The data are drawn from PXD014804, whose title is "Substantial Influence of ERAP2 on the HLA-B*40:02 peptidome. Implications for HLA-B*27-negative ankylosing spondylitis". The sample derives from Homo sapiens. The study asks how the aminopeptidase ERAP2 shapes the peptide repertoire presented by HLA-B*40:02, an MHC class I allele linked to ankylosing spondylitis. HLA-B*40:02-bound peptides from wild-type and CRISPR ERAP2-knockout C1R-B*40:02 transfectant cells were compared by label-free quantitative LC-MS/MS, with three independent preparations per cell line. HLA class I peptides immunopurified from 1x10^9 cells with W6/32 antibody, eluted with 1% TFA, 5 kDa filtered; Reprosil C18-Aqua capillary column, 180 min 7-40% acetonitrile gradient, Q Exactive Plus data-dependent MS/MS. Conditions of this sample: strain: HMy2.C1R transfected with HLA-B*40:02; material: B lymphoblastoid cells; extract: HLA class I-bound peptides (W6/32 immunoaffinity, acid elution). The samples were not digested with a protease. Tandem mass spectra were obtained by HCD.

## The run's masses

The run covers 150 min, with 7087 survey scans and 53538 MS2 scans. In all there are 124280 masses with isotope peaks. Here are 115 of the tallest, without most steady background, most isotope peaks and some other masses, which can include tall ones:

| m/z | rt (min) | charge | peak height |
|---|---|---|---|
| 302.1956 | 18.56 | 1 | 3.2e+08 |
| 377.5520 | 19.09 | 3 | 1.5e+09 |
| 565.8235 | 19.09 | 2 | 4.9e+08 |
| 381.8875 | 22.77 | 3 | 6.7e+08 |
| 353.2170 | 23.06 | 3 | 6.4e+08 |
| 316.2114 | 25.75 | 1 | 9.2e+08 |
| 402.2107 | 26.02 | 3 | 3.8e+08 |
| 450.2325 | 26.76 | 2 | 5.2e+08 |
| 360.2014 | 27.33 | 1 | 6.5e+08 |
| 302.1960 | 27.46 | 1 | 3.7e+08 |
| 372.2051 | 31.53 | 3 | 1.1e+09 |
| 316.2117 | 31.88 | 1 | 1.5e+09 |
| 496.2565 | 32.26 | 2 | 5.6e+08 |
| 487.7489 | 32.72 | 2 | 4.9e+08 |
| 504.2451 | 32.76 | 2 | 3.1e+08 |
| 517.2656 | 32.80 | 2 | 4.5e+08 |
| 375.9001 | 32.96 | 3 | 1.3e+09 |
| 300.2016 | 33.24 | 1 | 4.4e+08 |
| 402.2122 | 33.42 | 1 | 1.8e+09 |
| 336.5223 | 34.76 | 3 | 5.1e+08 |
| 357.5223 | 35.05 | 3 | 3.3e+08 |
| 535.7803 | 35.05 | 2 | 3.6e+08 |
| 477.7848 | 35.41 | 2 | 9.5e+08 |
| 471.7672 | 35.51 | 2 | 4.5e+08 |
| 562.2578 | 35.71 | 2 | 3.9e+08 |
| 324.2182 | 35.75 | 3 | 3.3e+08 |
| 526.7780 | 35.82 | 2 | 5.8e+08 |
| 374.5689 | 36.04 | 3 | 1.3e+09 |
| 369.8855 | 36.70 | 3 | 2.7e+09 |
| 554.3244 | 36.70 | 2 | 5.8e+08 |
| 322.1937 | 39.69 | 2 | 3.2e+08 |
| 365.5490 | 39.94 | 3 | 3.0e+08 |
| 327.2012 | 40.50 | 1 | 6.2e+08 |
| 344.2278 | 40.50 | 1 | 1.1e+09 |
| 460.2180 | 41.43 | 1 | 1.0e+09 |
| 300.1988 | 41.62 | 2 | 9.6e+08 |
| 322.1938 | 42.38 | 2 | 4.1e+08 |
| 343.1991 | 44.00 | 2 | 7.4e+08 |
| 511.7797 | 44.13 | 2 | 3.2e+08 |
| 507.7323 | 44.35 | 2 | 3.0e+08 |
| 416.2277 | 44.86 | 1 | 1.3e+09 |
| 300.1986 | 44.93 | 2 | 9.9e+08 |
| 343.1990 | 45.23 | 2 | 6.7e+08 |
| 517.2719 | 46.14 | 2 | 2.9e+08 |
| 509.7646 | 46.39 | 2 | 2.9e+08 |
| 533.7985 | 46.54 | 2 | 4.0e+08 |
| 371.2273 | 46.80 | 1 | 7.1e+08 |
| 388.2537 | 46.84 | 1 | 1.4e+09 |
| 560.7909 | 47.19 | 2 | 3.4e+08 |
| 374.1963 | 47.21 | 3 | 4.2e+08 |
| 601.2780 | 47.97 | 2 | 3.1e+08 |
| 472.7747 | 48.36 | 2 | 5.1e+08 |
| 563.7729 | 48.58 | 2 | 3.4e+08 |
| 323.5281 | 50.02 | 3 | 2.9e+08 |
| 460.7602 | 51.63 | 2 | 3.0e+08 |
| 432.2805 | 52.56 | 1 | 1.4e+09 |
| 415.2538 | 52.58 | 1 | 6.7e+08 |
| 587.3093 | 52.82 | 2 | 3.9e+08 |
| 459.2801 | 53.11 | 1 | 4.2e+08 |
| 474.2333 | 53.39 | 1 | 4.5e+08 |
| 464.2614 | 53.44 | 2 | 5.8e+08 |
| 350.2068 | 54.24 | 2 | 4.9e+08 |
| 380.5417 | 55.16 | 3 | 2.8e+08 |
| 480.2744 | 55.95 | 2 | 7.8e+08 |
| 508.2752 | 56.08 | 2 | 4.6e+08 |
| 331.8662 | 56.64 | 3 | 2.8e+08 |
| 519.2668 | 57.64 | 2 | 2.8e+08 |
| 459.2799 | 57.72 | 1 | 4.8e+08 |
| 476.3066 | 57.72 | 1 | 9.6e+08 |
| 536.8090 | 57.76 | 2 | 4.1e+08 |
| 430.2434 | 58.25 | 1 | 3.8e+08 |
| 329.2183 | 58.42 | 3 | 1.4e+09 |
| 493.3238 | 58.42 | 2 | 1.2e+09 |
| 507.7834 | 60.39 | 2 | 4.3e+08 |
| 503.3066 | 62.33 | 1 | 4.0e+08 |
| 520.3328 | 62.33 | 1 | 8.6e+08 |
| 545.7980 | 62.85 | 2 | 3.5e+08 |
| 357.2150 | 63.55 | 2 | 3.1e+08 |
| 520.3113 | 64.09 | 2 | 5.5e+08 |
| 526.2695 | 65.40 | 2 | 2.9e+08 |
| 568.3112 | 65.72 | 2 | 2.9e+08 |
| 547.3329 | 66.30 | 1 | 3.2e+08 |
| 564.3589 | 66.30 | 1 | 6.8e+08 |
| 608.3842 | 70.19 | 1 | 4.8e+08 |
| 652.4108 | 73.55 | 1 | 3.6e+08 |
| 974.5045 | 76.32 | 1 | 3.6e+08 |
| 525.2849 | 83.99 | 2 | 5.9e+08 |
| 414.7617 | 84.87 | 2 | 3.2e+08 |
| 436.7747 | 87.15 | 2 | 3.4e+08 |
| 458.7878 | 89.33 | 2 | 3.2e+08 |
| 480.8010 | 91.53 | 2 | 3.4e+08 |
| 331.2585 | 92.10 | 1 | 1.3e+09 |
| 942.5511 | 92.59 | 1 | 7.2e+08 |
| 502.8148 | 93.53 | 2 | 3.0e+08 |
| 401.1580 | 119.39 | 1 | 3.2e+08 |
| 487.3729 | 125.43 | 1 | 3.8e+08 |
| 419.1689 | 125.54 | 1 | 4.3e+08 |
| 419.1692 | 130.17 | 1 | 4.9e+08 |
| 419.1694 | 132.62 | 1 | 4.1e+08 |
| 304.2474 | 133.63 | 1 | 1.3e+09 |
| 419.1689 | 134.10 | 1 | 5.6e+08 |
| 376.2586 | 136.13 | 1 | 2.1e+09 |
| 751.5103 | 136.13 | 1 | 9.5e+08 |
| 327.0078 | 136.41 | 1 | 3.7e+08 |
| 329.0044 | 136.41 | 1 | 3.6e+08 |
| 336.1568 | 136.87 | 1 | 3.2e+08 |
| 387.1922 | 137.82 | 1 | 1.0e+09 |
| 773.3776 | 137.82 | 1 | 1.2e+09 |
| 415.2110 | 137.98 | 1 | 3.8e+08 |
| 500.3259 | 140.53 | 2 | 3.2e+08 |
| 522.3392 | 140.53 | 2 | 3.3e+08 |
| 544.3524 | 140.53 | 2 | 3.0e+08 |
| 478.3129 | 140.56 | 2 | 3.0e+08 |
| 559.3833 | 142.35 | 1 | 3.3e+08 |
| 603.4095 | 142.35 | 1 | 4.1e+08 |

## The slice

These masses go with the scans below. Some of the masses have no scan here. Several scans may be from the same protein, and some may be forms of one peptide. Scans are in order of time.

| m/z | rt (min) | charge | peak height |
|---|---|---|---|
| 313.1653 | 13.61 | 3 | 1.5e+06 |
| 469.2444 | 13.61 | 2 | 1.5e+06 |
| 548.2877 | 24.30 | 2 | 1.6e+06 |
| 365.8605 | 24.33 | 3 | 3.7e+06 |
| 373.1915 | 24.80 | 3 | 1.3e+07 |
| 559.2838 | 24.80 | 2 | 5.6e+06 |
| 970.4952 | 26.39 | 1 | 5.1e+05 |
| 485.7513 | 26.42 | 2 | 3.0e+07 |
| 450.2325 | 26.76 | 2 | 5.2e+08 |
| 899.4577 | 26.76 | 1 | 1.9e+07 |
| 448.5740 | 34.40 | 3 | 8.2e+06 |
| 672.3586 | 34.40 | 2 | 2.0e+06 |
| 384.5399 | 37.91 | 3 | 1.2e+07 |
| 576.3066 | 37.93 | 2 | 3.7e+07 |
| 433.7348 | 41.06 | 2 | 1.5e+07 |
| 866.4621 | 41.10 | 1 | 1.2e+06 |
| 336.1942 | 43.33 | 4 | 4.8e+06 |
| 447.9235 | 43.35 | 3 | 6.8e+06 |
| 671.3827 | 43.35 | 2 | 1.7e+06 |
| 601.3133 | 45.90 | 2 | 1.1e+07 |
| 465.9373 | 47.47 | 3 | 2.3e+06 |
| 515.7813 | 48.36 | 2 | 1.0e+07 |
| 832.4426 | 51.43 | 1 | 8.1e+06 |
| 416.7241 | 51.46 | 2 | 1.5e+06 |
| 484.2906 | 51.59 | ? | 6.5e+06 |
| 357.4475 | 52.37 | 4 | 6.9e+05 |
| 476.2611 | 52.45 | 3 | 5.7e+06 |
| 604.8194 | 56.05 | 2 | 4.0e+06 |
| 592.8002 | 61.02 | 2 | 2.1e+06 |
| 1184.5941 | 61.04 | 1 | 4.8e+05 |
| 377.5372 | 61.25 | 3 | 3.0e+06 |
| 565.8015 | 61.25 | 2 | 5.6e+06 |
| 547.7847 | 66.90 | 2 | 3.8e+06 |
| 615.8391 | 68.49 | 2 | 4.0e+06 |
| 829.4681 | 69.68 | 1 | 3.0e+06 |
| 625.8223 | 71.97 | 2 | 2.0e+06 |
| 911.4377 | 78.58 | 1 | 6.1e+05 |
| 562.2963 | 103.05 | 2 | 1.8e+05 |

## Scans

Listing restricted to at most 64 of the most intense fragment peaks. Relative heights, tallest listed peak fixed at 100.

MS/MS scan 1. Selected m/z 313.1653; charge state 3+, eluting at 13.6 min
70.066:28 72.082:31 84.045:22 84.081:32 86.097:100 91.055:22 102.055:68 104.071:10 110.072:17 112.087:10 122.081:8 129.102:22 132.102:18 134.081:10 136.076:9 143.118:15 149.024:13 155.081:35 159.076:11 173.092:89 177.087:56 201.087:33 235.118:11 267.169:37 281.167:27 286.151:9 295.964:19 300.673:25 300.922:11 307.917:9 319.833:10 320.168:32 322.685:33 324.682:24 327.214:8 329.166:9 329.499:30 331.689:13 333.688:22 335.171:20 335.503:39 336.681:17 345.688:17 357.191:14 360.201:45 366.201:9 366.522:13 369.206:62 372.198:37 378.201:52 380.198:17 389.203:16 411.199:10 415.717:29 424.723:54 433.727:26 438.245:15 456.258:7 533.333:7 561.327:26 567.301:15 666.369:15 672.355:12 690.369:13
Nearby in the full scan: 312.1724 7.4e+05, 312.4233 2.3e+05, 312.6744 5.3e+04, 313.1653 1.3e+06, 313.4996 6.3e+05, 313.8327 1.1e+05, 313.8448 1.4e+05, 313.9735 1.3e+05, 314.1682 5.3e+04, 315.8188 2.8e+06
Peptide call: AEAVRPHSA (prob. 99%)
Source protein: Metal transporter CNNM3 (CNNM3, Q8NE01)
Peak annotations:
| m/z | ion |
|---|---|
| 177.087 | y2 |
| 411.199 | y4 |
| 567.301 | y5 |
| 666.369 | y6 |
| 333.688 | y6++ |
| 369.206 | y7++ |
| 433.727 | y8++ |
| 201.087 | b2 |
| 424.723 | b8++ |
| 159.076 | y2-H2O |
| 324.682 | y6-H2O++ |
| 360.201 | y7-H2O++ |
| 372.198 | b7-H2O++ |
| 415.717 | b8-H2O++ |
| 173.092 | a2 |
| 327.214 | internal AVR |
| 456.258 | internal EAVR |
| 70.066 | imm. P |
| 72.082 | imm. V |
| 84.045 | imm. E-H2O |
| 102.055 | imm. E |
| 110.072 | imm. H |
| 112.087 | imm. R-NH3 |

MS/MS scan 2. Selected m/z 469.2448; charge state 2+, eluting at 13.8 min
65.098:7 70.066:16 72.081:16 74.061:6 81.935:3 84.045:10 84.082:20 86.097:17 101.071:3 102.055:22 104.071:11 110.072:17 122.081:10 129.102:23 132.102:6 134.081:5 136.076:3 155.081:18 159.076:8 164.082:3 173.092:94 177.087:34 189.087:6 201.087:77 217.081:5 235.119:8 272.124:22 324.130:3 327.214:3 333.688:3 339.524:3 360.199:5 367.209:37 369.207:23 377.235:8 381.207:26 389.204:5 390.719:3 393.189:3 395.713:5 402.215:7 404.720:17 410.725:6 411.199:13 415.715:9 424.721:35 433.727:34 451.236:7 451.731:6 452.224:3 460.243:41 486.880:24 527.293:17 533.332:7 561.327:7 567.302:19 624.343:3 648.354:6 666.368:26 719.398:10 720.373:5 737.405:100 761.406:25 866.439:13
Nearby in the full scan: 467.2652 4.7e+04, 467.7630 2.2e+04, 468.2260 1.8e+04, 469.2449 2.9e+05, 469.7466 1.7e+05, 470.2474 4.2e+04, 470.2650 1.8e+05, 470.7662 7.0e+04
Same neutral mass as scan 1, at another charge and at about the same time. Recurring here: that scan's b8++, y2, y4, y5, y6, y6++, y7++ and y8++.
Peptide call: AEAVRPHSA (prob. 99%)
Source protein: Metal transporter CNNM3 (CNNM3, Q8NE01)
Peak annotations:
| m/z | ion |
|---|---|
| 177.087 | y2 |
| 411.199 | y4 |
| 567.302 | y5 |
| 666.368 | y6 |
| 333.688 | y6++ |
| 737.405 | y7 |
| 369.207 | y7++ |
| 433.727 | y8++ |
| 201.087 | b2 |
| 272.124 | b3 |
| 527.293 | b5 |
| 624.343 | b6 |
| 761.406 | b7 |
| 381.207 | b7++ |
| 424.721 | b8++ |
| 159.076 | y2-H2O |
| 393.189 | y4-H2O |
| 648.354 | y6-H2O |
| 719.398 | y7-H2O |
| 720.373 | y7-NH3 |
| 360.199 | y7-H2O++ |
| 415.715 | b8-H2O++ |
| 173.092 | a2 |
| 460.243 | prec-H2O++ |
| 235.119 | internal PH |
| 327.214 | internal AVR |
| 70.066 | imm. P |
| 72.081 | imm. V |
| 84.045 | imm. E-H2O |
| 102.055 | imm. E |
| 110.072 | imm. H |

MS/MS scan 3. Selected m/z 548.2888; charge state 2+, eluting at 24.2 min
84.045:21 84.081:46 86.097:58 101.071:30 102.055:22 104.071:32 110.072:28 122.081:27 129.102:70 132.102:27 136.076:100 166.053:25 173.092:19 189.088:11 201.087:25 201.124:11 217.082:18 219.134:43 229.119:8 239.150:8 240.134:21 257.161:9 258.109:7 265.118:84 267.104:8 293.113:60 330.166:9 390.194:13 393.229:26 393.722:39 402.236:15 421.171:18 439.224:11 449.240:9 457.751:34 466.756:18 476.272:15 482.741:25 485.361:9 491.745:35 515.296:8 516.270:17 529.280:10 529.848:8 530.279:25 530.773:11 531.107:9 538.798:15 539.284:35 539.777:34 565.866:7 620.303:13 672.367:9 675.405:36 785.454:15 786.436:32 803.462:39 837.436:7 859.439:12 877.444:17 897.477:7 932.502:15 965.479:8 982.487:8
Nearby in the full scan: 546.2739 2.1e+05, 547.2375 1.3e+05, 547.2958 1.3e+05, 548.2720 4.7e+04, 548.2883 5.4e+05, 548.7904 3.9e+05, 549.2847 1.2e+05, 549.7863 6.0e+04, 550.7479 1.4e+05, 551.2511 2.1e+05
Peptide call: YEQKAKESL (prob. 99%)
Source protein: TRAF3-interacting JNK-activating modulator (TRAF3IP3, Q9Y228)
Peak annotations:
| m/z | ion |
|---|---|
| 132.102 | y1 |
| 219.134 | y2 |
| 476.272 | y4 |
| 675.405 | y6 |
| 803.462 | y7 |
| 402.236 | y7++ |
| 932.502 | y8 |
| 466.756 | y8++ |
| 293.113 | b2 |
| 421.171 | b3 |
| 620.303 | b5 |
| 877.444 | b7 |
| 439.224 | b7++ |
| 482.741 | b8++ |
| 201.124 | y2-H2O |
| 330.166 | y3-H2O |
| 530.279 | y5-NH3 |
| 785.454 | y7-H2O |
| 786.436 | y7-NH3 |
| 393.229 | y7-H2O++ |
| 393.722 | y7-NH3++ |
| 457.751 | y8-H2O++ |
| 265.118 | a2 |
| 539.284 | prec-H2O++ |
| 539.777 | prec-NH3++ |
| 189.088 | internal ES-CO |
| 217.082 | internal ES |
| 257.161 | internal QK |
| 258.109 | internal EQ |
| 84.045 | imm. E-H2O |
| 84.081 | imm. K-NH3 |
| 86.097 | imm. L/I |
| 101.071 | imm. Q |
| 102.055 | imm. E |
| 136.076 | imm. Y |

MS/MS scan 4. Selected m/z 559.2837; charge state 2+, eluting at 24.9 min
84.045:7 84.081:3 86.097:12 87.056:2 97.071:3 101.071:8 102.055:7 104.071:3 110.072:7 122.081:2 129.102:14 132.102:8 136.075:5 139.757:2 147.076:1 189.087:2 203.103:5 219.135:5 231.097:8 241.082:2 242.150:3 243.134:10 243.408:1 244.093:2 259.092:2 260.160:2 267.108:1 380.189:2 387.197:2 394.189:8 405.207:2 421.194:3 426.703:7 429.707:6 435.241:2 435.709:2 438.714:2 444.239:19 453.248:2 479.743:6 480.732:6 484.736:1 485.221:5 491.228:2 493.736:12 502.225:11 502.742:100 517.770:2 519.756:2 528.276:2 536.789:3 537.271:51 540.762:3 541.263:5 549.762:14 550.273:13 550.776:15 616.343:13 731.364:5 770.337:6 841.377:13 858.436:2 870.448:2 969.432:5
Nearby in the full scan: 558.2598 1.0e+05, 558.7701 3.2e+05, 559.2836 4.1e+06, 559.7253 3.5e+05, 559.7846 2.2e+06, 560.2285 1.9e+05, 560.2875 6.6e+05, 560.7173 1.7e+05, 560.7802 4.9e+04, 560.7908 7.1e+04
Peptide call: TERDREAQL (prob. 99%)
Source protein: Solute carrier family 12 member 6 (SLC12A6, Q9UHW9)
Peak annotations:
| m/z | ion |
|---|---|
| 132.102 | y1 |
| 260.160 | y2 |
| 616.343 | y5 |
| 731.364 | y6 |
| 444.239 | y7++ |
| 231.097 | b2 |
| 387.197 | b3 |
| 502.225 | b4 |
| 394.189 | b6++ |
| 429.707 | b7++ |
| 493.736 | b8++ |
| 242.150 | y2-H2O |
| 243.134 | y2-NH3 |
| 870.448 | y7-NH3 |
| 770.337 | b6-NH3 |
| 841.377 | b7-NH3 |
| 421.194 | b7-NH3++ |
| 969.432 | b8-NH3 |
| 484.736 | b8-H2O++ |
| 485.221 | b8-NH3++ |
| 203.103 | a2 |
| 550.273 | prec-H2O++ |
| 550.776 | prec-NH3++ |
| 84.045 | imm. E-H2O |
| 86.097 | imm. L/I |
| 101.071 | imm. Q |
| 102.055 | imm. E |

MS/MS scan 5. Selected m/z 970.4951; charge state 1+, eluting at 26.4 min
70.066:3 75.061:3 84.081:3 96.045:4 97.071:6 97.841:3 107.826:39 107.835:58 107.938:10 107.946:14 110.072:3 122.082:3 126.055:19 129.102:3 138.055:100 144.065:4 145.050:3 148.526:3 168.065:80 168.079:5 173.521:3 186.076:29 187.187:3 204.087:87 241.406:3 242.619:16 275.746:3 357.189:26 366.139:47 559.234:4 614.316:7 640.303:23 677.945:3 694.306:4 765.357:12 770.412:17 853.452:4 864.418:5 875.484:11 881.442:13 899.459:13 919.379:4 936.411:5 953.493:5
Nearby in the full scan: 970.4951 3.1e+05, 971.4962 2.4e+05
Peptide call: AERPGEAAVA (prob. 99%)
Source protein: Myristoylated alanine-rich C-kinase substrate (MARCKS, P29966)
Peak annotations:
| m/z | ion |
|---|---|
| 614.316 | y7 |
| 770.412 | y8 |
| 899.459 | y9 |
| 357.189 | b3 |
| 640.303 | b6 |
| 881.442 | b9 |
| 694.306 | b7-NH3 |
| 765.357 | b8-NH3 |
| 864.418 | b9-NH3 |
| 853.452 | a9 |
| 70.066 | imm. P |

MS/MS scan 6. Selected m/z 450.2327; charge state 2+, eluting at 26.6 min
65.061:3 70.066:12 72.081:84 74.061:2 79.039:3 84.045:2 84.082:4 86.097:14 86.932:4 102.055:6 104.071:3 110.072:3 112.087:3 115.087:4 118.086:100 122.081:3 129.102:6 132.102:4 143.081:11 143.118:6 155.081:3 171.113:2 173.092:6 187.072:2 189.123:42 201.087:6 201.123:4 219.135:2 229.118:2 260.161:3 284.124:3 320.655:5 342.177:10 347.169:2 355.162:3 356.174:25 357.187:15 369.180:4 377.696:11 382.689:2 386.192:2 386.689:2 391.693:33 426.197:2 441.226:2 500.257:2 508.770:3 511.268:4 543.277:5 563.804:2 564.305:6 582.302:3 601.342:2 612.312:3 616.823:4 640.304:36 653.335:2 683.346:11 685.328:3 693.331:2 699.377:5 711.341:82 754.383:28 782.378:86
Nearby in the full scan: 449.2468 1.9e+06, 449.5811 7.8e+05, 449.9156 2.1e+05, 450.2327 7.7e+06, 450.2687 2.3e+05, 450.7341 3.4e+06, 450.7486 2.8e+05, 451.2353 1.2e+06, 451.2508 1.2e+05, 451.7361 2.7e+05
Against scan 5, the neutral mass is about 71.04 Da lighter. Shared peaks include scan 5's b3 and b6. Shifted by that mass: that scan's y7 to 543.277 (y6 here), y8 to 699.377 (y7 here).
Peptide call: AERPGEAAV (prob. 99%)
Source protein: Myristoylated alanine-rich C-kinase substrate (MARCKS, P29966)
Peak annotations:
| m/z | ion |
|---|---|
| 118.086 | y1 |
| 189.123 | y2 |
| 260.161 | y3 |
| 543.277 | y6 |
| 699.377 | y7 |
| 201.087 | b2 |
| 357.187 | b3 |
| 640.304 | b6 |
| 320.655 | b6++ |
| 711.341 | b7 |
| 356.174 | b7++ |
| 782.378 | b8 |
| 391.693 | b8++ |
| 171.113 | y2-H2O |
| 693.331 | b7-H2O |
| 347.169 | b7-H2O++ |
| 382.689 | b8-H2O++ |
| 173.092 | a2 |
| 612.312 | a6 |
| 683.346 | a7 |
| 754.383 | a8 |
| 441.226 | prec-H2O++ |
| 115.087 | internal AA-CO |
| 143.081 | internal AA |
| 155.081 | internal PG |
| 187.072 | internal GE |
| 284.124 | internal PGE |
| 355.162 | internal PGEA |
| 426.197 | internal PGEAA |
| 70.066 | imm. P |
| 72.081 | imm. V |
| 84.045 | imm. E-H2O |
| 102.055 | imm. E |
| 112.087 | imm. R-NH3 |

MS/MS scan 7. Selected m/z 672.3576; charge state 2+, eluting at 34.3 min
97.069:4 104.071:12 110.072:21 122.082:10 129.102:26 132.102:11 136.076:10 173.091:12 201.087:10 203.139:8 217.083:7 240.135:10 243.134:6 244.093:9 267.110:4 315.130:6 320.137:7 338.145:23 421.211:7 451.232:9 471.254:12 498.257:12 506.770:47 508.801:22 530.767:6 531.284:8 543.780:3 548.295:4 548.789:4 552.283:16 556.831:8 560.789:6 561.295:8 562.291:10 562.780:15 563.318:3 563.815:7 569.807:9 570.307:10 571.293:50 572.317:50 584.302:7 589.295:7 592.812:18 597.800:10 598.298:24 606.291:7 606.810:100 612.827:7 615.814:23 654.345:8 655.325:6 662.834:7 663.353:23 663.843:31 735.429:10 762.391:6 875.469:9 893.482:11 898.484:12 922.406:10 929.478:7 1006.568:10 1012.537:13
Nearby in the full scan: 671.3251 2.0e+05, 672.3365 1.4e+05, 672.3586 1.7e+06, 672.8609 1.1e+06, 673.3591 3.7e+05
Peptide call: AEHLRKYNEAL (prob. 99%)
Source protein: Interferon-induced helicase C domain-containing protein 1 (IFIH1, Q9BYX4)
Peak annotations:
| m/z | ion |
|---|---|
| 132.102 | y1 |
| 203.139 | y2 |
| 893.482 | y7 |
| 1006.568 | y8 |
| 572.317 | y9++ |
| 201.087 | b2 |
| 338.145 | b3 |
| 451.232 | b4 |
| 735.429 | b6 |
| 898.484 | b7 |
| 1012.537 | b8 |
| 506.770 | b8++ |
| 571.293 | b9++ |
| 606.810 | b10++ |
| 875.469 | y7-H2O |
| 563.318 | y9-H2O++ |
| 320.137 | b3-H2O |
| 498.257 | b8-NH3++ |
| 562.291 | b9-H2O++ |
| 562.780 | b9-NH3++ |
| 597.800 | b10-H2O++ |
| 598.298 | b10-NH3++ |
| 173.091 | a2 |
| 663.353 | prec-H2O++ |
| 663.843 | prec-NH3++ |
| 244.093 | internal NE |
| 267.110 | internal EH |
| 315.130 | internal NEA |
| 110.072 | imm. H |
| 136.076 | imm. Y |

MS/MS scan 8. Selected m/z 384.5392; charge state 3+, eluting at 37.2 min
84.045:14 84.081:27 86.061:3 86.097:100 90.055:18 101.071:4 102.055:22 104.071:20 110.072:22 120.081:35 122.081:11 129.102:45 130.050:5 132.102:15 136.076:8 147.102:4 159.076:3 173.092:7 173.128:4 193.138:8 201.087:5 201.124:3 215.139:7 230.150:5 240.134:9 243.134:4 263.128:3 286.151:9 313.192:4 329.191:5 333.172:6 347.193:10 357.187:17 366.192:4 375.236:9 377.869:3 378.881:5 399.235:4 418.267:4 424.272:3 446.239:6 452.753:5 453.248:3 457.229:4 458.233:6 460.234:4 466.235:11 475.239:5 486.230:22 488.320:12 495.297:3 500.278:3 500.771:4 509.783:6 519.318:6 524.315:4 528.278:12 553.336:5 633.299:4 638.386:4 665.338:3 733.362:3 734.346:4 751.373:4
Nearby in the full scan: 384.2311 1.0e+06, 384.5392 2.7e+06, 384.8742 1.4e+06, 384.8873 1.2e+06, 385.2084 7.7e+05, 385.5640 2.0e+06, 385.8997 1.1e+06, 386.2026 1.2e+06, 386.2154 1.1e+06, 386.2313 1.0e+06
Peptide call: REAEFTKSIA (prob. 99%)
Source protein: Signal peptidase complex subunit 2 (SPCS2, Q15005)
Peak annotations:
| m/z | ion |
|---|---|
| 90.055 | y1 |
| 418.267 | y4 |
| 519.318 | y5 |
| 286.151 | b2 |
| 357.187 | b3 |
| 486.230 | b4 |
| 633.299 | b5 |
| 734.346 | b6 |
| 475.239 | b8++ |
| 201.124 | y4-NH3++ |
| 466.235 | b8-H2O++ |
| 329.191 | a3 |
| 458.233 | a4 |
| 84.045 | imm. E-H2O |
| 84.081 | imm. K-NH3 |
| 86.097 | imm. L/I |
| 102.055 | imm. E |
| 120.081 | imm. F |

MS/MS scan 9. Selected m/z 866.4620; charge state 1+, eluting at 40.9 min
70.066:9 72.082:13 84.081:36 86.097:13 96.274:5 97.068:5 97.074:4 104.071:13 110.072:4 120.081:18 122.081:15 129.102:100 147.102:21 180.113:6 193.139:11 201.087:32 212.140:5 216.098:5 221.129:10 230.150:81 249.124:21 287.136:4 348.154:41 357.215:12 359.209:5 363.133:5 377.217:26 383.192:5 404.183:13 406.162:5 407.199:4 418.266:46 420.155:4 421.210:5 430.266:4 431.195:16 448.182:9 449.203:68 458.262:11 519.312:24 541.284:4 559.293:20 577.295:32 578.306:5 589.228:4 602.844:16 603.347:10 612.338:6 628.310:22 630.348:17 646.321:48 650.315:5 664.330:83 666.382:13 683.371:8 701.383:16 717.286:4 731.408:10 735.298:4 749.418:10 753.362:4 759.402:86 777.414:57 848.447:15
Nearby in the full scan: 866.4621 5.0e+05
Relative to scan 8, the neutral mass is about 285.14 Da lighter. Shared peaks include scan 8's y4 and y5. Moved by the same mass: scan 8's b4 to 201.087 (b2 here), b5 to 348.154 (b3 here), b6 to 449.203 (b4 here).
Peptide call: AEFTKSIA (prob. 99%)
Source protein: Signal peptidase complex subunit 2 (SPCS2, Q15005)
Peak annotations:
| m/z | ion |
|---|---|
| 418.266 | y4 |
| 519.312 | y5 |
| 666.382 | y6 |
| 201.087 | b2 |
| 348.154 | b3 |
| 449.203 | b4 |
| 577.295 | b5 |
| 664.330 | b6 |
| 777.414 | b7 |
| 431.195 | b4-H2O |
| 559.293 | b5-H2O |
| 646.321 | b6-H2O |
| 759.402 | b7-H2O |
| 421.210 | a4 |
| 749.418 | a7 |
| 848.447 | prec-H2O |
| 212.140 | internal TK-H2O |
| 221.129 | internal FT-CO |
| 230.150 | internal TK |
| 249.124 | internal FT |
| 359.209 | internal FTK-H2O |
| 377.217 | internal FTK |
| 430.266 | internal TKSI |
| 84.081 | imm. K-NH3 |
| 86.097 | imm. L/I |
| 120.081 | imm. F |

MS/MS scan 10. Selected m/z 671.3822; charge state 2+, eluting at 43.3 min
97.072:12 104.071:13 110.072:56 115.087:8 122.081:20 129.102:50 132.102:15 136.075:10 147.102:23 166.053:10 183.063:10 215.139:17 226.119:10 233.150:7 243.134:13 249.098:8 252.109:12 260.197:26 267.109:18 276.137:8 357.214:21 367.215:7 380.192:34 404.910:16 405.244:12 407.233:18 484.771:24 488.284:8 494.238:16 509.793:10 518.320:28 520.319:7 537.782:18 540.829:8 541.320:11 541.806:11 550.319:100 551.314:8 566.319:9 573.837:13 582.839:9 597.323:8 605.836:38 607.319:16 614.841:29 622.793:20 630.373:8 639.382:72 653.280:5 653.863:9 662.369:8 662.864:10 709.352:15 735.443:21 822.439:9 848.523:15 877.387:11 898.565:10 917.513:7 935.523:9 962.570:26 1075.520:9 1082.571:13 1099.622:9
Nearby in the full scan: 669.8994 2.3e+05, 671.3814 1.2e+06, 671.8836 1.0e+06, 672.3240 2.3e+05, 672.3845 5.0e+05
Peptide call: IEHNLSKIM[Oxidation]KL (prob. 99%)
Source protein: DNA repair protein RAD50 (RAD50, Q92878)
Peak annotations:
| m/z | ion |
|---|---|
| 132.102 | y1 |
| 260.197 | y2 |
| 407.233 | y3 |
| 520.319 | y4 |
| 735.443 | y6 |
| 848.523 | y7 |
| 962.570 | y8 |
| 1099.622 | y9 |
| 550.319 | y9++ |
| 614.841 | y10++ |
| 243.134 | b2 |
| 380.192 | b3 |
| 494.238 | b4 |
| 607.319 | b5 |
| 822.439 | b7 |
| 935.523 | b8 |
| 1082.571 | b9 |
| 605.836 | b10++ |
| 518.320 | y9-CH4SO++ |
| 541.320 | y9-H2O++ |
| 541.806 | y9-NH3++ |
| 582.839 | y10-CH4SO++ |
| 917.513 | b8-H2O |
| 597.323 | b10-NH3++ |
| 215.139 | a2 |
| 639.382 | prec-CH4SO++ |
| 662.369 | prec-H2O++ |
| 662.864 | prec-NH3++ |
| 249.098 | internal EH-H2O |
| 252.109 | internal HN |
| 267.109 | internal EH |
| 276.137 | internal M[Oxidation]K |
| 110.072 | imm. H |

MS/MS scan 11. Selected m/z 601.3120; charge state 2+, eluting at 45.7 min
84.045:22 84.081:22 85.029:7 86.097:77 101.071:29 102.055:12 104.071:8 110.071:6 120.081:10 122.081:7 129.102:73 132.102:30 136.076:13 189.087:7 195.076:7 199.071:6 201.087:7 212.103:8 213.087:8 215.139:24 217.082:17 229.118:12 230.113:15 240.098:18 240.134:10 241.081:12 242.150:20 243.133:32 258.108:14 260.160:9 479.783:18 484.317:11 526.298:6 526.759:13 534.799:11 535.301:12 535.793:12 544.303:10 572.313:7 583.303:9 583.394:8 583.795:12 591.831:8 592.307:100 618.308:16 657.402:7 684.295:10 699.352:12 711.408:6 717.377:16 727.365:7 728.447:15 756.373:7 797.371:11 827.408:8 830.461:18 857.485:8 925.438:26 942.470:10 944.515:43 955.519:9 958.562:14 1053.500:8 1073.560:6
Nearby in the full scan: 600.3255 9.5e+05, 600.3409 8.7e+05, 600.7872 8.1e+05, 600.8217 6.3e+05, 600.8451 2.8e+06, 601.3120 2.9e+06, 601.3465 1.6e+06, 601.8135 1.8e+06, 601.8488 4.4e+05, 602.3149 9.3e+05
Peptide call: QESEARIQQL (prob. 99%)
Source protein: SUN domain-containing protein 2 (SUN2, Q9UH99)
Peak annotations:
| m/z | ion |
|---|---|
| 132.102 | y1 |
| 260.160 | y2 |
| 657.402 | y5 |
| 728.447 | y6 |
| 857.485 | y7 |
| 944.515 | y8 |
| 1073.560 | y9 |
| 258.108 | b2 |
| 942.470 | b8 |
| 242.150 | y2-H2O |
| 243.133 | y2-NH3 |
| 711.408 | y6-NH3 |
| 240.098 | b2-H2O |
| 241.081 | b2-NH3 |
| 684.295 | b6-NH3 |
| 797.371 | b7-NH3 |
| 925.438 | b8-NH3 |
| 1053.500 | b9-NH3 |
| 526.759 | b9-H2O++ |
| 101.071 | a1 |
| 230.113 | a2 |
| 592.307 | prec-H2O++ |
| 189.087 | internal ES-CO |
| 199.071 | internal ES-H2O |
| 201.087 | internal EA |
| 217.082 | internal ES |
| 84.045 | imm. E-H2O |
| 86.097 | imm. L/I |
| 102.055 | imm. E |

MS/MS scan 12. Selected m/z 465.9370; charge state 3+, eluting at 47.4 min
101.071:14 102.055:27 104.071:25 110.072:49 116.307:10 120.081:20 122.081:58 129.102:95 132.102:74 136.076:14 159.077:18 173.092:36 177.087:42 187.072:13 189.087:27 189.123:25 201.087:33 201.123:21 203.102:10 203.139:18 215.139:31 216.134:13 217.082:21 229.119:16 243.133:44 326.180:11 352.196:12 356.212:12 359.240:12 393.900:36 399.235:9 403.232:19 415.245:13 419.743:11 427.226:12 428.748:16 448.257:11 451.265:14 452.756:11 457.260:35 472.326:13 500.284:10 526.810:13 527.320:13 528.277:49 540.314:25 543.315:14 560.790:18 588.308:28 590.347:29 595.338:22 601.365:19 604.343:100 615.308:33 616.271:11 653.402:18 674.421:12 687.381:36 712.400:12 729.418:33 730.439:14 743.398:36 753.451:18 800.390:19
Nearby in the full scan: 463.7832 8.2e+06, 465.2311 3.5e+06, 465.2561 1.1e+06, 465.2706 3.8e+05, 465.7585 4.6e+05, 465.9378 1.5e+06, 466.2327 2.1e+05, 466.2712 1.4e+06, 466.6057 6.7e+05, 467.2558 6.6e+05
Peptide call: RELESKILTHVA (prob. 99%)
Source protein: SUN domain-containing protein 2 (SUN2, Q9UH99)
Peak annotations:
| m/z | ion |
|---|---|
| 189.123 | y2 |
| 326.180 | y3 |
| 427.226 | y4 |
| 540.314 | y5 |
| 653.402 | y6 |
| 399.235 | b3 |
| 528.277 | b4 |
| 615.308 | b5 |
| 743.398 | b6 |
| 428.748 | b7++ |
| 604.343 | b10++ |
| 419.743 | b7-H2O++ |
| 526.810 | b9-H2O++ |
| 595.338 | b10-H2O++ |
| 500.284 | a4 |
| 352.196 | internal LTH |
| 451.265 | internal LTHV |
| 102.055 | imm. E |
| 110.072 | imm. H |

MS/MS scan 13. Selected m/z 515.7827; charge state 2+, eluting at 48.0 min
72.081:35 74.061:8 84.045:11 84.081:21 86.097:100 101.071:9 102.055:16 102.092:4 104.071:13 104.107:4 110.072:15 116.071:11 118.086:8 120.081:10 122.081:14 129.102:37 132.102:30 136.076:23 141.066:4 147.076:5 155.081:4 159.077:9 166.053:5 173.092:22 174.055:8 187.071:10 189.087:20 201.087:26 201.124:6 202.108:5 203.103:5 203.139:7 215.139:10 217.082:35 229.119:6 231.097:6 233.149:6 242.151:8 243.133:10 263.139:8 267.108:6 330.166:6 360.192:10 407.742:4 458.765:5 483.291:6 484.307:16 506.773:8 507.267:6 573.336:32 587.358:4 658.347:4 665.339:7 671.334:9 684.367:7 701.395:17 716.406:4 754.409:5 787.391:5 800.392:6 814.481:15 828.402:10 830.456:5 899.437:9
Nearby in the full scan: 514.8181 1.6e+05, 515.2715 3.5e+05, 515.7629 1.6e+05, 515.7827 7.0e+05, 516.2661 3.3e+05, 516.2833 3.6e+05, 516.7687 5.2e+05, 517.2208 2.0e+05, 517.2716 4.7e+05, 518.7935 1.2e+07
Peptide call: SELQGERIV (prob. 98%)
Source protein: E3 ubiquitin-protein ligase UBR5 (UBR5, O95071)
Peak annotations:
| m/z | ion |
|---|---|
| 118.086 | y1 |
| 573.336 | y5 |
| 701.395 | y6 |
| 814.481 | y7 |
| 407.742 | y7++ |
| 217.082 | b2 |
| 330.166 | b3 |
| 800.392 | b7 |
| 684.367 | y6-NH3 |
| 189.087 | a2 |
| 506.773 | prec-H2O++ |
| 507.267 | prec-NH3++ |
| 72.081 | imm. V |
| 84.045 | imm. E-H2O |
| 86.097 | imm. L/I |
| 101.071 | imm. Q |
| 102.055 | imm. E |

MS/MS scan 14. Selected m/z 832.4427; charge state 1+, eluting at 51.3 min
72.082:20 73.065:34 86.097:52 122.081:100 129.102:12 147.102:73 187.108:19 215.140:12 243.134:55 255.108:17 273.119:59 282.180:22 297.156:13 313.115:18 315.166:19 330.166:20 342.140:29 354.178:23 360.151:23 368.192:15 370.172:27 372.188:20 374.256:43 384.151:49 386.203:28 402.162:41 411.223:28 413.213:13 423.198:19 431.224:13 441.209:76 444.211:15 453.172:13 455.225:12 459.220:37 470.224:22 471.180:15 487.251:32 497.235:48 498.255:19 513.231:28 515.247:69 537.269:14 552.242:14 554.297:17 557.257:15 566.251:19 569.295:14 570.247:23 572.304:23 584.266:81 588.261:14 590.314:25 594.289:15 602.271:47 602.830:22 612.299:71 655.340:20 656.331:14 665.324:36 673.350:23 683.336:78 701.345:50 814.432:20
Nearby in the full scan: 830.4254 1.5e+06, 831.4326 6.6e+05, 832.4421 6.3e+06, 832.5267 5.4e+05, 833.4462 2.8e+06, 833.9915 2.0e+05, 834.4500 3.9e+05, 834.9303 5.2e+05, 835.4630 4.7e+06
Peptide call: LESGGASVI (prob. 99%)
Source protein: SUN domain-containing protein 2 (SUN2, Q9UH99)
Peak annotations:
| m/z | ion |
|---|---|
| 590.314 | y7 |
| 243.134 | b2 |
| 330.166 | b3 |
| 444.211 | b5 |
| 515.247 | b6 |
| 701.345 | b8 |
| 572.304 | y7-H2O |
| 497.235 | b6-H2O |
| 584.266 | b7-H2O |
| 683.336 | b8-H2O |
| 215.140 | a2 |
| 487.251 | a6 |
| 673.350 | a8 |
| 814.432 | prec-H2O |
| 273.119 | internal SGGA |
| 315.166 | internal GASV |
| 72.082 | imm. V |
| 86.097 | imm. L/I |

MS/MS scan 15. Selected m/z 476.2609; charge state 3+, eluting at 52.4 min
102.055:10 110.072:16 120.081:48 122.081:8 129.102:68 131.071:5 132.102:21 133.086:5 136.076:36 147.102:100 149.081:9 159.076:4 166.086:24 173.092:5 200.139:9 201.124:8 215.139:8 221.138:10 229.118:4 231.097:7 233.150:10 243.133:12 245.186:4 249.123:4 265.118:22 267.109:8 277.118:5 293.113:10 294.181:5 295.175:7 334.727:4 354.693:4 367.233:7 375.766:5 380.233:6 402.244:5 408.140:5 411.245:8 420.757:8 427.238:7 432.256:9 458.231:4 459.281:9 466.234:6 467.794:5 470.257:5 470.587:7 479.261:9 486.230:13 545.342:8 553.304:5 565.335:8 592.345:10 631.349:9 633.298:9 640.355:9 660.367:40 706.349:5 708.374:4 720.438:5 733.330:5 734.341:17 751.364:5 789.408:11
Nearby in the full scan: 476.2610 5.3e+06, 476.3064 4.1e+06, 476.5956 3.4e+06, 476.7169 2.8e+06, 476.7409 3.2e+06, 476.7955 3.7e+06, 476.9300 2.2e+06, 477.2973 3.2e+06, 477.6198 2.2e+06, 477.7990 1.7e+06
Relative to scan 8, the neutral mass is about 275.17 Da heavier. Shared peaks include that scan's b4, b5 and b6.
Peptide call: REAEFTKSIAKF (prob. 99%)
Source protein: Signal peptidase complex subunit 2 (SPCS2, Q15005)
Peak annotations:
| m/z | ion |
|---|---|
| 166.086 | y1 |
| 294.181 | y2 |
| 565.335 | y5 |
| 486.230 | b4 |
| 633.298 | b5 |
| 734.341 | b6 |
| 631.349 | b11++ |
| 466.234 | b8-H2O++ |
| 706.349 | a6 |
| 470.257 | prec-H2O+++ |
| 470.587 | prec-NH3+++ |
| 102.055 | imm. E |
| 120.081 | imm. F |
Further peaks fit a co-eluting peptide: YEDISRGL/2 at m/z 476.74, with y1 132.102, b2 293.113, b3 408.140, y4 432.256, y5 545.342, y6 660.367, y7 789.408

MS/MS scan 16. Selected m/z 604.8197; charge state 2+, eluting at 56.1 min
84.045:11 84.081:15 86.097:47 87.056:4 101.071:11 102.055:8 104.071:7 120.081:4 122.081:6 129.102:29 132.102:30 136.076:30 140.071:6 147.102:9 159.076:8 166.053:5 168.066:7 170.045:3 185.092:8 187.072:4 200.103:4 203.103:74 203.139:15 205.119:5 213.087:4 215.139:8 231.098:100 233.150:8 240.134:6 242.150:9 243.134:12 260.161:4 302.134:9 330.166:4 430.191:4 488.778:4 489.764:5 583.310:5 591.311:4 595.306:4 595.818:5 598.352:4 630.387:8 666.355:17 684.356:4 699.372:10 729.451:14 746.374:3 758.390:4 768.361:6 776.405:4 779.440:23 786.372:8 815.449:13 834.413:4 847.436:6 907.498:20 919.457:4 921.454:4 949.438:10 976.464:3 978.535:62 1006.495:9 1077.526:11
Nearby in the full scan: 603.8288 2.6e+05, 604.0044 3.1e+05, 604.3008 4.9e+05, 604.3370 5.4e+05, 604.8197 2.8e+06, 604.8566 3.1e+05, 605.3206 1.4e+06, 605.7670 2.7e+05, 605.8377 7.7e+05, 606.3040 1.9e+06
Peptide call: TEAQLRYGSAL (prob. 99%)
Source protein: E3 ubiquitin-protein ligase UBR5 (UBR5, O95071)
Peak annotations:
| m/z | ion |
|---|---|
| 132.102 | y1 |
| 203.139 | y2 |
| 666.355 | y6 |
| 779.440 | y7 |
| 907.498 | y8 |
| 978.535 | y9 |
| 231.098 | b2 |
| 302.134 | b3 |
| 430.191 | b4 |
| 699.372 | b6 |
| 919.457 | b8 |
| 1006.495 | b9 |
| 1077.526 | b10 |
| 213.087 | b2-H2O |
| 203.103 | a2 |
| 595.818 | prec-H2O++ |
| 159.076 | internal SA |
| 200.103 | internal AQ |
| 242.150 | internal QL |
| 84.045 | imm. E-H2O |
| 86.097 | imm. L/I |
| 101.071 | imm. Q |
| 102.055 | imm. E |
| 136.076 | imm. Y |

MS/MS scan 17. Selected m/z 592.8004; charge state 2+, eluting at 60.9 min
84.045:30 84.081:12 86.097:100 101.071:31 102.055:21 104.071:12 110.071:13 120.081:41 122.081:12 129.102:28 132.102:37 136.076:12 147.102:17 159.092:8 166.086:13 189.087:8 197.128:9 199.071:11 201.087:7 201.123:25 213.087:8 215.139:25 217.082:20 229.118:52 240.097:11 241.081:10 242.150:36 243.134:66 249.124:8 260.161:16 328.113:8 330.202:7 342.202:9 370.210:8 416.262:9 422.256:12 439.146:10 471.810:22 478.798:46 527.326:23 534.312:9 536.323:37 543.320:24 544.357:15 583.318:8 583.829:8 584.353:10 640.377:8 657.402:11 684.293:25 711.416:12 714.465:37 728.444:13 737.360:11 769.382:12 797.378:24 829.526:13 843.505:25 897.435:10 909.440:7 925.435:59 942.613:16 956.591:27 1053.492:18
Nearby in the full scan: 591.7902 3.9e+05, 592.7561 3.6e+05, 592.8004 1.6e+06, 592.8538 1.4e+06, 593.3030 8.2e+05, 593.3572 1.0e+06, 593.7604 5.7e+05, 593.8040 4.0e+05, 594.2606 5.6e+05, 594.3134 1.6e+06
Compared with scan 11, the neutral mass is about 17.02 Da lighter. The peaks in common include scan 11's y1, y2, y5 and y6. Moved by the same mass: scan 11's b2 to 241.081, b8 to 925.435.
Peptide call: [Gln->pyro-Glu]-QESEARIQQL (prob. 99%)
Source protein: SUN domain-containing protein 2 (SUN2, Q9UH99)
Peak annotations:
| m/z | ion |
|---|---|
| 132.102 | y1 |
| 260.161 | y2 |
| 657.402 | y5 |
| 728.444 | y6 |
| 241.081 | b2 |
| 328.113 | b3 |
| 684.293 | b6 |
| 797.378 | b7 |
| 925.435 | b8 |
| 1053.492 | b9 |
| 242.150 | y2-H2O |
| 243.134 | y2-NH3 |
| 370.210 | y3-H2O |
| 640.377 | y5-NH3 |
| 711.416 | y6-NH3 |
| 439.146 | b4-H2O |
| 84.045 | a1 |
| 213.087 | a2 |
| 769.382 | a7 |
| 897.435 | a8 |
| 86.097 | imm. L/I |
| 101.071 | imm. Q |
| 102.055 | imm. E |

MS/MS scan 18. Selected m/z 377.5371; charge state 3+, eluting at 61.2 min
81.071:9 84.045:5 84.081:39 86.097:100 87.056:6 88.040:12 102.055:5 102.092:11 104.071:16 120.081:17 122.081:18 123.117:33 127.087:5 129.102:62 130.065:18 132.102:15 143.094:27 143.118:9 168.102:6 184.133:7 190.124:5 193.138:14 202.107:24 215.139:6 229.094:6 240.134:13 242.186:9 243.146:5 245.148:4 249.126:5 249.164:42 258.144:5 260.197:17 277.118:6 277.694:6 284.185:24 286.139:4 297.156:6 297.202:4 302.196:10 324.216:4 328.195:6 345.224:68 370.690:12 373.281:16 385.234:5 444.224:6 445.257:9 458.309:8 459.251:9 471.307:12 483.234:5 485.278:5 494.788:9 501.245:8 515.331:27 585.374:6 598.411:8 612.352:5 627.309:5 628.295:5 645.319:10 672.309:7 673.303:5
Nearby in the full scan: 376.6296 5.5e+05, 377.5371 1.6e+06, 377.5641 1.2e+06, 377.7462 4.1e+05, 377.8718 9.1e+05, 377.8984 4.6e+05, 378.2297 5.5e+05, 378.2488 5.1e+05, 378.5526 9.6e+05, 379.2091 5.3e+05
Peptide call: KEWGDGIRGL (prob. 99%)
Source protein: Solute carrier family 12 member 6 (SLC12A6, Q9UHW9) (or a close relative)
Peak annotations:
| m/z | ion |
|---|---|
| 132.102 | y1 |
| 345.224 | y3 |
| 458.309 | y4 |
| 515.331 | y5 |
| 258.144 | b2 |
| 444.224 | b3 |
| 501.245 | b4 |
| 328.195 | y3-NH3 |
| 612.352 | y6-H2O |
| 240.134 | b2-H2O |
| 483.234 | b4-H2O |
| 286.139 | internal DGI |
| 84.045 | imm. E-H2O |
| 84.081 | imm. K-NH3 |
| 86.097 | imm. L/I |
| 88.040 | imm. D |
| 102.055 | imm. E |

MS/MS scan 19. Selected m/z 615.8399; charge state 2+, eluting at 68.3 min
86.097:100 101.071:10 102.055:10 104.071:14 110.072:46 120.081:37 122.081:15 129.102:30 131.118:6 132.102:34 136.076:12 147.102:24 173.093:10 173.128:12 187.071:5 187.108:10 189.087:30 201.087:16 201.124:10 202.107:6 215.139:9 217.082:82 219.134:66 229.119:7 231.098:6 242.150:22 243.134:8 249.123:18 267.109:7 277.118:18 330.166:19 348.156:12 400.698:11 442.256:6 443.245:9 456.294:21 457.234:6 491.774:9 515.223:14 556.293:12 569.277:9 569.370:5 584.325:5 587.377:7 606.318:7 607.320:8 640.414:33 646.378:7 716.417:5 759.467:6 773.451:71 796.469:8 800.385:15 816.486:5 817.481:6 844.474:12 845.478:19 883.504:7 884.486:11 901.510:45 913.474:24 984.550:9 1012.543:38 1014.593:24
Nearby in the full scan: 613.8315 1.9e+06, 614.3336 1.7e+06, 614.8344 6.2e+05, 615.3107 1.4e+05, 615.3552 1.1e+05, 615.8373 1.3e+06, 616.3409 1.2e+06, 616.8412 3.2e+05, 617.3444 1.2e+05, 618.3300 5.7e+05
Compared with scan 13, the neutral mass is about 200.11 Da heavier. Shared peaks include scan 13's b2, b3 and b7. Shifted by that mass: that scan's y5 to 773.451 (y7 here), y6 to 901.510 (y8 here), y7 to 1014.593 (y9 here).
Peptide call: SELQGERIVSL (prob. 99%)
Source protein: E3 ubiquitin-protein ligase UBR5 (UBR5, O95071)
Peak annotations:
| m/z | ion |
|---|---|
| 132.102 | y1 |
| 219.134 | y2 |
| 773.451 | y7 |
| 901.510 | y8 |
| 1014.593 | y9 |
| 217.082 | b2 |
| 330.166 | b3 |
| 800.385 | b7 |
| 400.698 | b7++ |
| 913.474 | b8 |
| 1012.543 | b9 |
| 201.124 | y2-H2O |
| 883.504 | y8-H2O |
| 884.486 | y8-NH3 |
| 442.256 | y8-H2O++ |
| 189.087 | a2 |
| 984.550 | a9 |
| 607.320 | prec-NH3++ |
| 187.071 | internal GE |
| 187.108 | internal VS |
| 215.139 | internal EL-CO |
| 242.150 | internal LQ |
| 243.134 | internal EL |
| 456.294 | internal RIVS |
| 86.097 | imm. L/I |
| 101.071 | imm. Q |
| 102.055 | imm. E |

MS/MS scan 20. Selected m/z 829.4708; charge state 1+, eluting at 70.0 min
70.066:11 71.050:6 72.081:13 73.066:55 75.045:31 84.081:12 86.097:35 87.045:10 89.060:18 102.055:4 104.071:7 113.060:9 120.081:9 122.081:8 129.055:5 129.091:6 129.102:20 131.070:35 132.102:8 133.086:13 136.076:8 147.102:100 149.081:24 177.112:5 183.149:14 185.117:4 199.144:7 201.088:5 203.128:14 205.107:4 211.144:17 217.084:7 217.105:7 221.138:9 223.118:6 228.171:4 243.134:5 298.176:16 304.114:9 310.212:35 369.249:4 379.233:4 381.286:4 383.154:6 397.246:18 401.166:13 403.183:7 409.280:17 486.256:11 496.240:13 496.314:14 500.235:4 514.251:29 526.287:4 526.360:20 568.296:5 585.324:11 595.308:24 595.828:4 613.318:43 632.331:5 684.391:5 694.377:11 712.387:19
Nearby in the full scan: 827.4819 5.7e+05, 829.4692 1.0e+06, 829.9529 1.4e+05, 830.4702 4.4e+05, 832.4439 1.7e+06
Peptide call: SESPIVVV (prob. 99%)
Source protein: Signal peptidase complex catalytic subunit SEC11C (SEC11C, Q9BY50) (or a close relative)
Peak annotations:
| m/z | ion |
|---|---|
| 526.360 | y5 |
| 217.084 | b2 |
| 304.114 | b3 |
| 401.166 | b4 |
| 514.251 | b5 |
| 613.318 | b6 |
| 712.387 | b7 |
| 199.144 | y2-H2O |
| 383.154 | b4-H2O |
| 496.240 | b5-H2O |
| 595.308 | b6-H2O |
| 694.377 | b7-H2O |
| 486.256 | a5 |
| 585.324 | a6 |
| 684.391 | a7 |
| 298.176 | internal SPI |
| 310.212 | internal PIV |
| 397.246 | internal SPIV |
| 409.280 | internal PIVV |
| 70.066 | imm. P |
| 72.081 | imm. V |
| 86.097 | imm. L/I |
| 102.055 | imm. E |

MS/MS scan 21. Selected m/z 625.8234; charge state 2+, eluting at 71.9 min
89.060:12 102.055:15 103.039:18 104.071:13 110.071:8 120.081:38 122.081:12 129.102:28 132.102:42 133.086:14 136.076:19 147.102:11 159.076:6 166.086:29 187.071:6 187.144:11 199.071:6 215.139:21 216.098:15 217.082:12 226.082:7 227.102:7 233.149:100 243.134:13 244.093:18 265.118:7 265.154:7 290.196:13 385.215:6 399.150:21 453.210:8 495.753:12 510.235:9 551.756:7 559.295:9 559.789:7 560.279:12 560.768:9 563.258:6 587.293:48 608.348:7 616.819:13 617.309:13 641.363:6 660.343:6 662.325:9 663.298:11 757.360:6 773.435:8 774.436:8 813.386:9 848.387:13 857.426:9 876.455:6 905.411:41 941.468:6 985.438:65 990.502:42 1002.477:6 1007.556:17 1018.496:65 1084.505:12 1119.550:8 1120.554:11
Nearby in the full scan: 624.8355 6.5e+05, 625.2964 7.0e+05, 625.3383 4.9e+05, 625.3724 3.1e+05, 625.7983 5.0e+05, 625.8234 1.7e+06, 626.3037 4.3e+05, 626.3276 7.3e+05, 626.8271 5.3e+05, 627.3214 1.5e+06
Peptide call: NEYRVGEGITL (prob. 99%)
Source protein: Histone-lysine N-methyltransferase SUV39H1 (SUV39H1, O43463)
Peak annotations:
| m/z | ion |
|---|---|
| 132.102 | y1 |
| 233.149 | y2 |
| 1007.556 | y9 |
| 244.093 | b2 |
| 563.258 | b4 |
| 662.325 | b5 |
| 848.387 | b7 |
| 905.411 | b8 |
| 453.210 | b8++ |
| 1018.496 | b9 |
| 1119.550 | b10 |
| 560.279 | b10++ |
| 215.139 | y2-H2O |
| 226.082 | b2-H2O |
| 216.098 | a2 |
| 990.502 | a9 |
| 616.819 | prec-H2O++ |
| 617.309 | prec-NH3++ |
| 159.076 | internal GE-CO |
| 187.071 | internal GE |
| 102.055 | imm. E |
| 136.076 | imm. Y |
| 1120.554 | b10 isotope |

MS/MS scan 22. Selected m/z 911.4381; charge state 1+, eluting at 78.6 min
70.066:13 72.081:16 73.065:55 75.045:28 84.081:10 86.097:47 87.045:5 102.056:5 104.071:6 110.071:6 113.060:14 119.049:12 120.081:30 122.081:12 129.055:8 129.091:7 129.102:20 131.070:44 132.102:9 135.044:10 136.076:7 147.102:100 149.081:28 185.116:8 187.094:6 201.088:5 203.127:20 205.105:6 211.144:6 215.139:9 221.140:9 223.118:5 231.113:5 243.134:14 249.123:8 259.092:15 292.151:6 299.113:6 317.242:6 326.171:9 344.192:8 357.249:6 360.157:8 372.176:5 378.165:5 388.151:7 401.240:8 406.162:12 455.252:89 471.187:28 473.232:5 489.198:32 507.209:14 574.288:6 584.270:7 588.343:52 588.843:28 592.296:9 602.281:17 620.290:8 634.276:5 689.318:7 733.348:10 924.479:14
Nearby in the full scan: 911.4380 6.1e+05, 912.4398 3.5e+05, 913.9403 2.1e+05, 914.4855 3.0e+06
Peptide call: EEFTLSSV (prob. 99%)
Source protein: Nucleolar protein 11 (NOL11, Q9H8H0)
Peak annotations:
| m/z | ion |
|---|---|
| 292.151 | y3 |
| 259.092 | b2 |
| 406.162 | b3 |
| 507.209 | b4 |
| 620.290 | b5 |
| 489.198 | b4-H2O |
| 602.281 | b5-H2O |
| 689.318 | b6-H2O |
| 102.056 | a1 |
| 378.165 | a3 |
| 592.296 | a5 |
| 72.081 | imm. V |
| 86.097 | imm. L/I |
| 120.081 | imm. F |

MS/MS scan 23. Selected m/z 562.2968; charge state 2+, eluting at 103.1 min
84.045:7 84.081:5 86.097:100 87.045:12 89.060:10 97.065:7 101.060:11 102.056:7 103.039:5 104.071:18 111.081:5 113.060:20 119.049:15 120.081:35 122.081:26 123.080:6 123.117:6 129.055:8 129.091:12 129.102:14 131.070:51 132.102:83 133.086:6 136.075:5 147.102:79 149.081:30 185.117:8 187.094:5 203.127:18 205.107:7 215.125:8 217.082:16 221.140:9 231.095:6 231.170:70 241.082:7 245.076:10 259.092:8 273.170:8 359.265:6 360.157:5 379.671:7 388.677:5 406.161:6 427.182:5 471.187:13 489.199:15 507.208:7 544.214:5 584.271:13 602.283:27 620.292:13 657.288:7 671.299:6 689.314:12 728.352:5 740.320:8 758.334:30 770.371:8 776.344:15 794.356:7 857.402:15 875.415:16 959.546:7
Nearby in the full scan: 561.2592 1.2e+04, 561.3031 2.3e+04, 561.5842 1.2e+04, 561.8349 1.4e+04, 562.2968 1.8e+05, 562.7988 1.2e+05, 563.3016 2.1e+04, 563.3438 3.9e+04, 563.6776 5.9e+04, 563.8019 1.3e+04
Against scan 22, the neutral mass is about 212.15 Da heavier. Recurring here: that scan's b2, b3, b4 and b5.
Peptide call: EEFTLSSVVL (prob. 99%)
Source protein: Nucleolar protein 11 (NOL11, Q9H8H0)
Peak annotations:
| m/z | ion |
|---|---|
| 132.102 | y1 |
| 231.170 | y2 |
| 259.092 | b2 |
| 406.161 | b3 |
| 507.208 | b4 |
| 620.292 | b5 |
| 794.356 | b7 |
| 241.082 | b2-H2O |
| 489.199 | b4-H2O |
| 602.283 | b5-H2O |
| 689.314 | b6-H2O |
| 776.344 | b7-H2O |
| 875.415 | b8-H2O |
| 102.056 | a1 |
| 231.095 | a2 |
| 84.045 | imm. E-H2O |
| 86.097 | imm. L/I |
| 120.081 | imm. F |

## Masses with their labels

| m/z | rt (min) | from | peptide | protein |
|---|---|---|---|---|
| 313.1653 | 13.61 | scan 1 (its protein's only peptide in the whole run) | AEAVRPHSA | CNNM3 (rests on one peptide) |
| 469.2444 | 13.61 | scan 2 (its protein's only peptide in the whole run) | AEAVRPHSA | CNNM3 (rests on one peptide) |
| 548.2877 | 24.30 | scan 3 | YEQKAKESL | TRAF3IP3 |
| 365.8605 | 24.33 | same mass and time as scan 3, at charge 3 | YEQKAKESL | TRAF3IP3 |
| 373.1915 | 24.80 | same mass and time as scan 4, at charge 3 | TERDREAQL | SLC12A6 |
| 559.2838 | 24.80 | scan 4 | TERDREAQL | SLC12A6 |
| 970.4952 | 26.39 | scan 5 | AERPGEAAVA | MARCKS |
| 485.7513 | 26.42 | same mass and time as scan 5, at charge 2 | AERPGEAAVA | MARCKS |
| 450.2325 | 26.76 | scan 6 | AERPGEAAV | MARCKS |
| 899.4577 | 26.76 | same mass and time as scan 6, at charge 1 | AERPGEAAV | MARCKS |
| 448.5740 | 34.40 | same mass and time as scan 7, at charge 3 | AEHLRKYNEAL | IFIH1 |
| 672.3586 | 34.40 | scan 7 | AEHLRKYNEAL | IFIH1 |
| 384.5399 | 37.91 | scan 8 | REAEFTKSIA | SPCS2 |
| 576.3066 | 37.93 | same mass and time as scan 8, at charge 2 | REAEFTKSIA | SPCS2 |
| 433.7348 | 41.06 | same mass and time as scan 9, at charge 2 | AEFTKSIA | SPCS2 |
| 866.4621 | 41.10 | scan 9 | AEFTKSIA | SPCS2 |
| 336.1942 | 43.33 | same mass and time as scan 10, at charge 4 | IEHNLSKIM[Oxidation]KL | RAD50 |
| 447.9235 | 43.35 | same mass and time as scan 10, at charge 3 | IEHNLSKIM[Oxidation]KL | RAD50 |
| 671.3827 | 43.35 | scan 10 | IEHNLSKIM[Oxidation]KL | RAD50 |
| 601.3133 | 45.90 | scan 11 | QESEARIQQL | SUN2 |
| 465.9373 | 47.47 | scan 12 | RELESKILTHVA | SUN2 |
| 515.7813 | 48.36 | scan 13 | SELQGERIV | UBR5 |
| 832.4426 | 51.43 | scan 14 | LESGGASVI | SUN2 |
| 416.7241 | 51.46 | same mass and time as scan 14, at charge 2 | LESGGASVI | SUN2 |
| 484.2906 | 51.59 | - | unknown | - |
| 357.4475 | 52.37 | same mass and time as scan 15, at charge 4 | REAEFTKSIAKF | SPCS2 |
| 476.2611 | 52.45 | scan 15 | REAEFTKSIAKF | SPCS2 |
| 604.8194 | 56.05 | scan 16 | TEAQLRYGSAL | UBR5 |
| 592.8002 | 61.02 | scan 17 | [Gln->pyro-Glu]-QESEARIQQL | SUN2 |
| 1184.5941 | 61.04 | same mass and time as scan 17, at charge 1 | [Gln->pyro-Glu]-QESEARIQQL | SUN2 |
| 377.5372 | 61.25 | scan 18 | KEWGDGIRGL | SLC12A6 (or a close relative) |
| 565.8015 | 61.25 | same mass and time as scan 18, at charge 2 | KEWGDGIRGL | SLC12A6 (or a close relative) |
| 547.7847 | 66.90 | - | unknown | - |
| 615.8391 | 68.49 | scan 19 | SELQGERIVSL | UBR5 |
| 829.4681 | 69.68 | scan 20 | SESPIVVV | SEC11C (or a close relative) |
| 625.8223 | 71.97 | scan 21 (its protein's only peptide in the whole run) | NEYRVGEGITL | SUV39H1 (rests on one peptide) |
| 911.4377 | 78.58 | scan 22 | EEFTLSSV | NOL11 |
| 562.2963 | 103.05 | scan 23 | EEFTLSSVVL | NOL11 |

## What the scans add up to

- Scans 4 and 18: 2 peptides of Solute carrier family 12 member 6 (SLC12A6, Q9UHW9). These scans cover residues 724-733 and 1009-1017 of its 1150 residues. 1 of the peptides could also come from a close relative.
- Scans 5 and 6: 2 peptides of Myristoylated alanine-rich C-kinase substrate (MARCKS, P29966). These scans cover residues 16-25 of its 332 residues.
- Scans 8, 9 and 15: 3 peptides of Signal peptidase complex subunit 2 (SPCS2, Q15005). These scans cover residues 185-196 of its 226 residues.
- Scans 11, 12, 14 and 17: 3 peptides of SUN domain-containing protein 2 (SUN2, Q9UH99). These scans cover residues 382-391, 486-497 and 551-559 of its 717 residues.
- Scans 13, 16 and 19: 3 peptides of E3 ubiquitin-protein ligase UBR5 (UBR5, O95071). These scans cover residues 466-476 and 1849-1859 of its 2799 residues.
- Scans 22 and 23: 2 peptides of Nucleolar protein 11 (NOL11, Q9H8H0). These scans cover residues 6-15 of its 719 residues.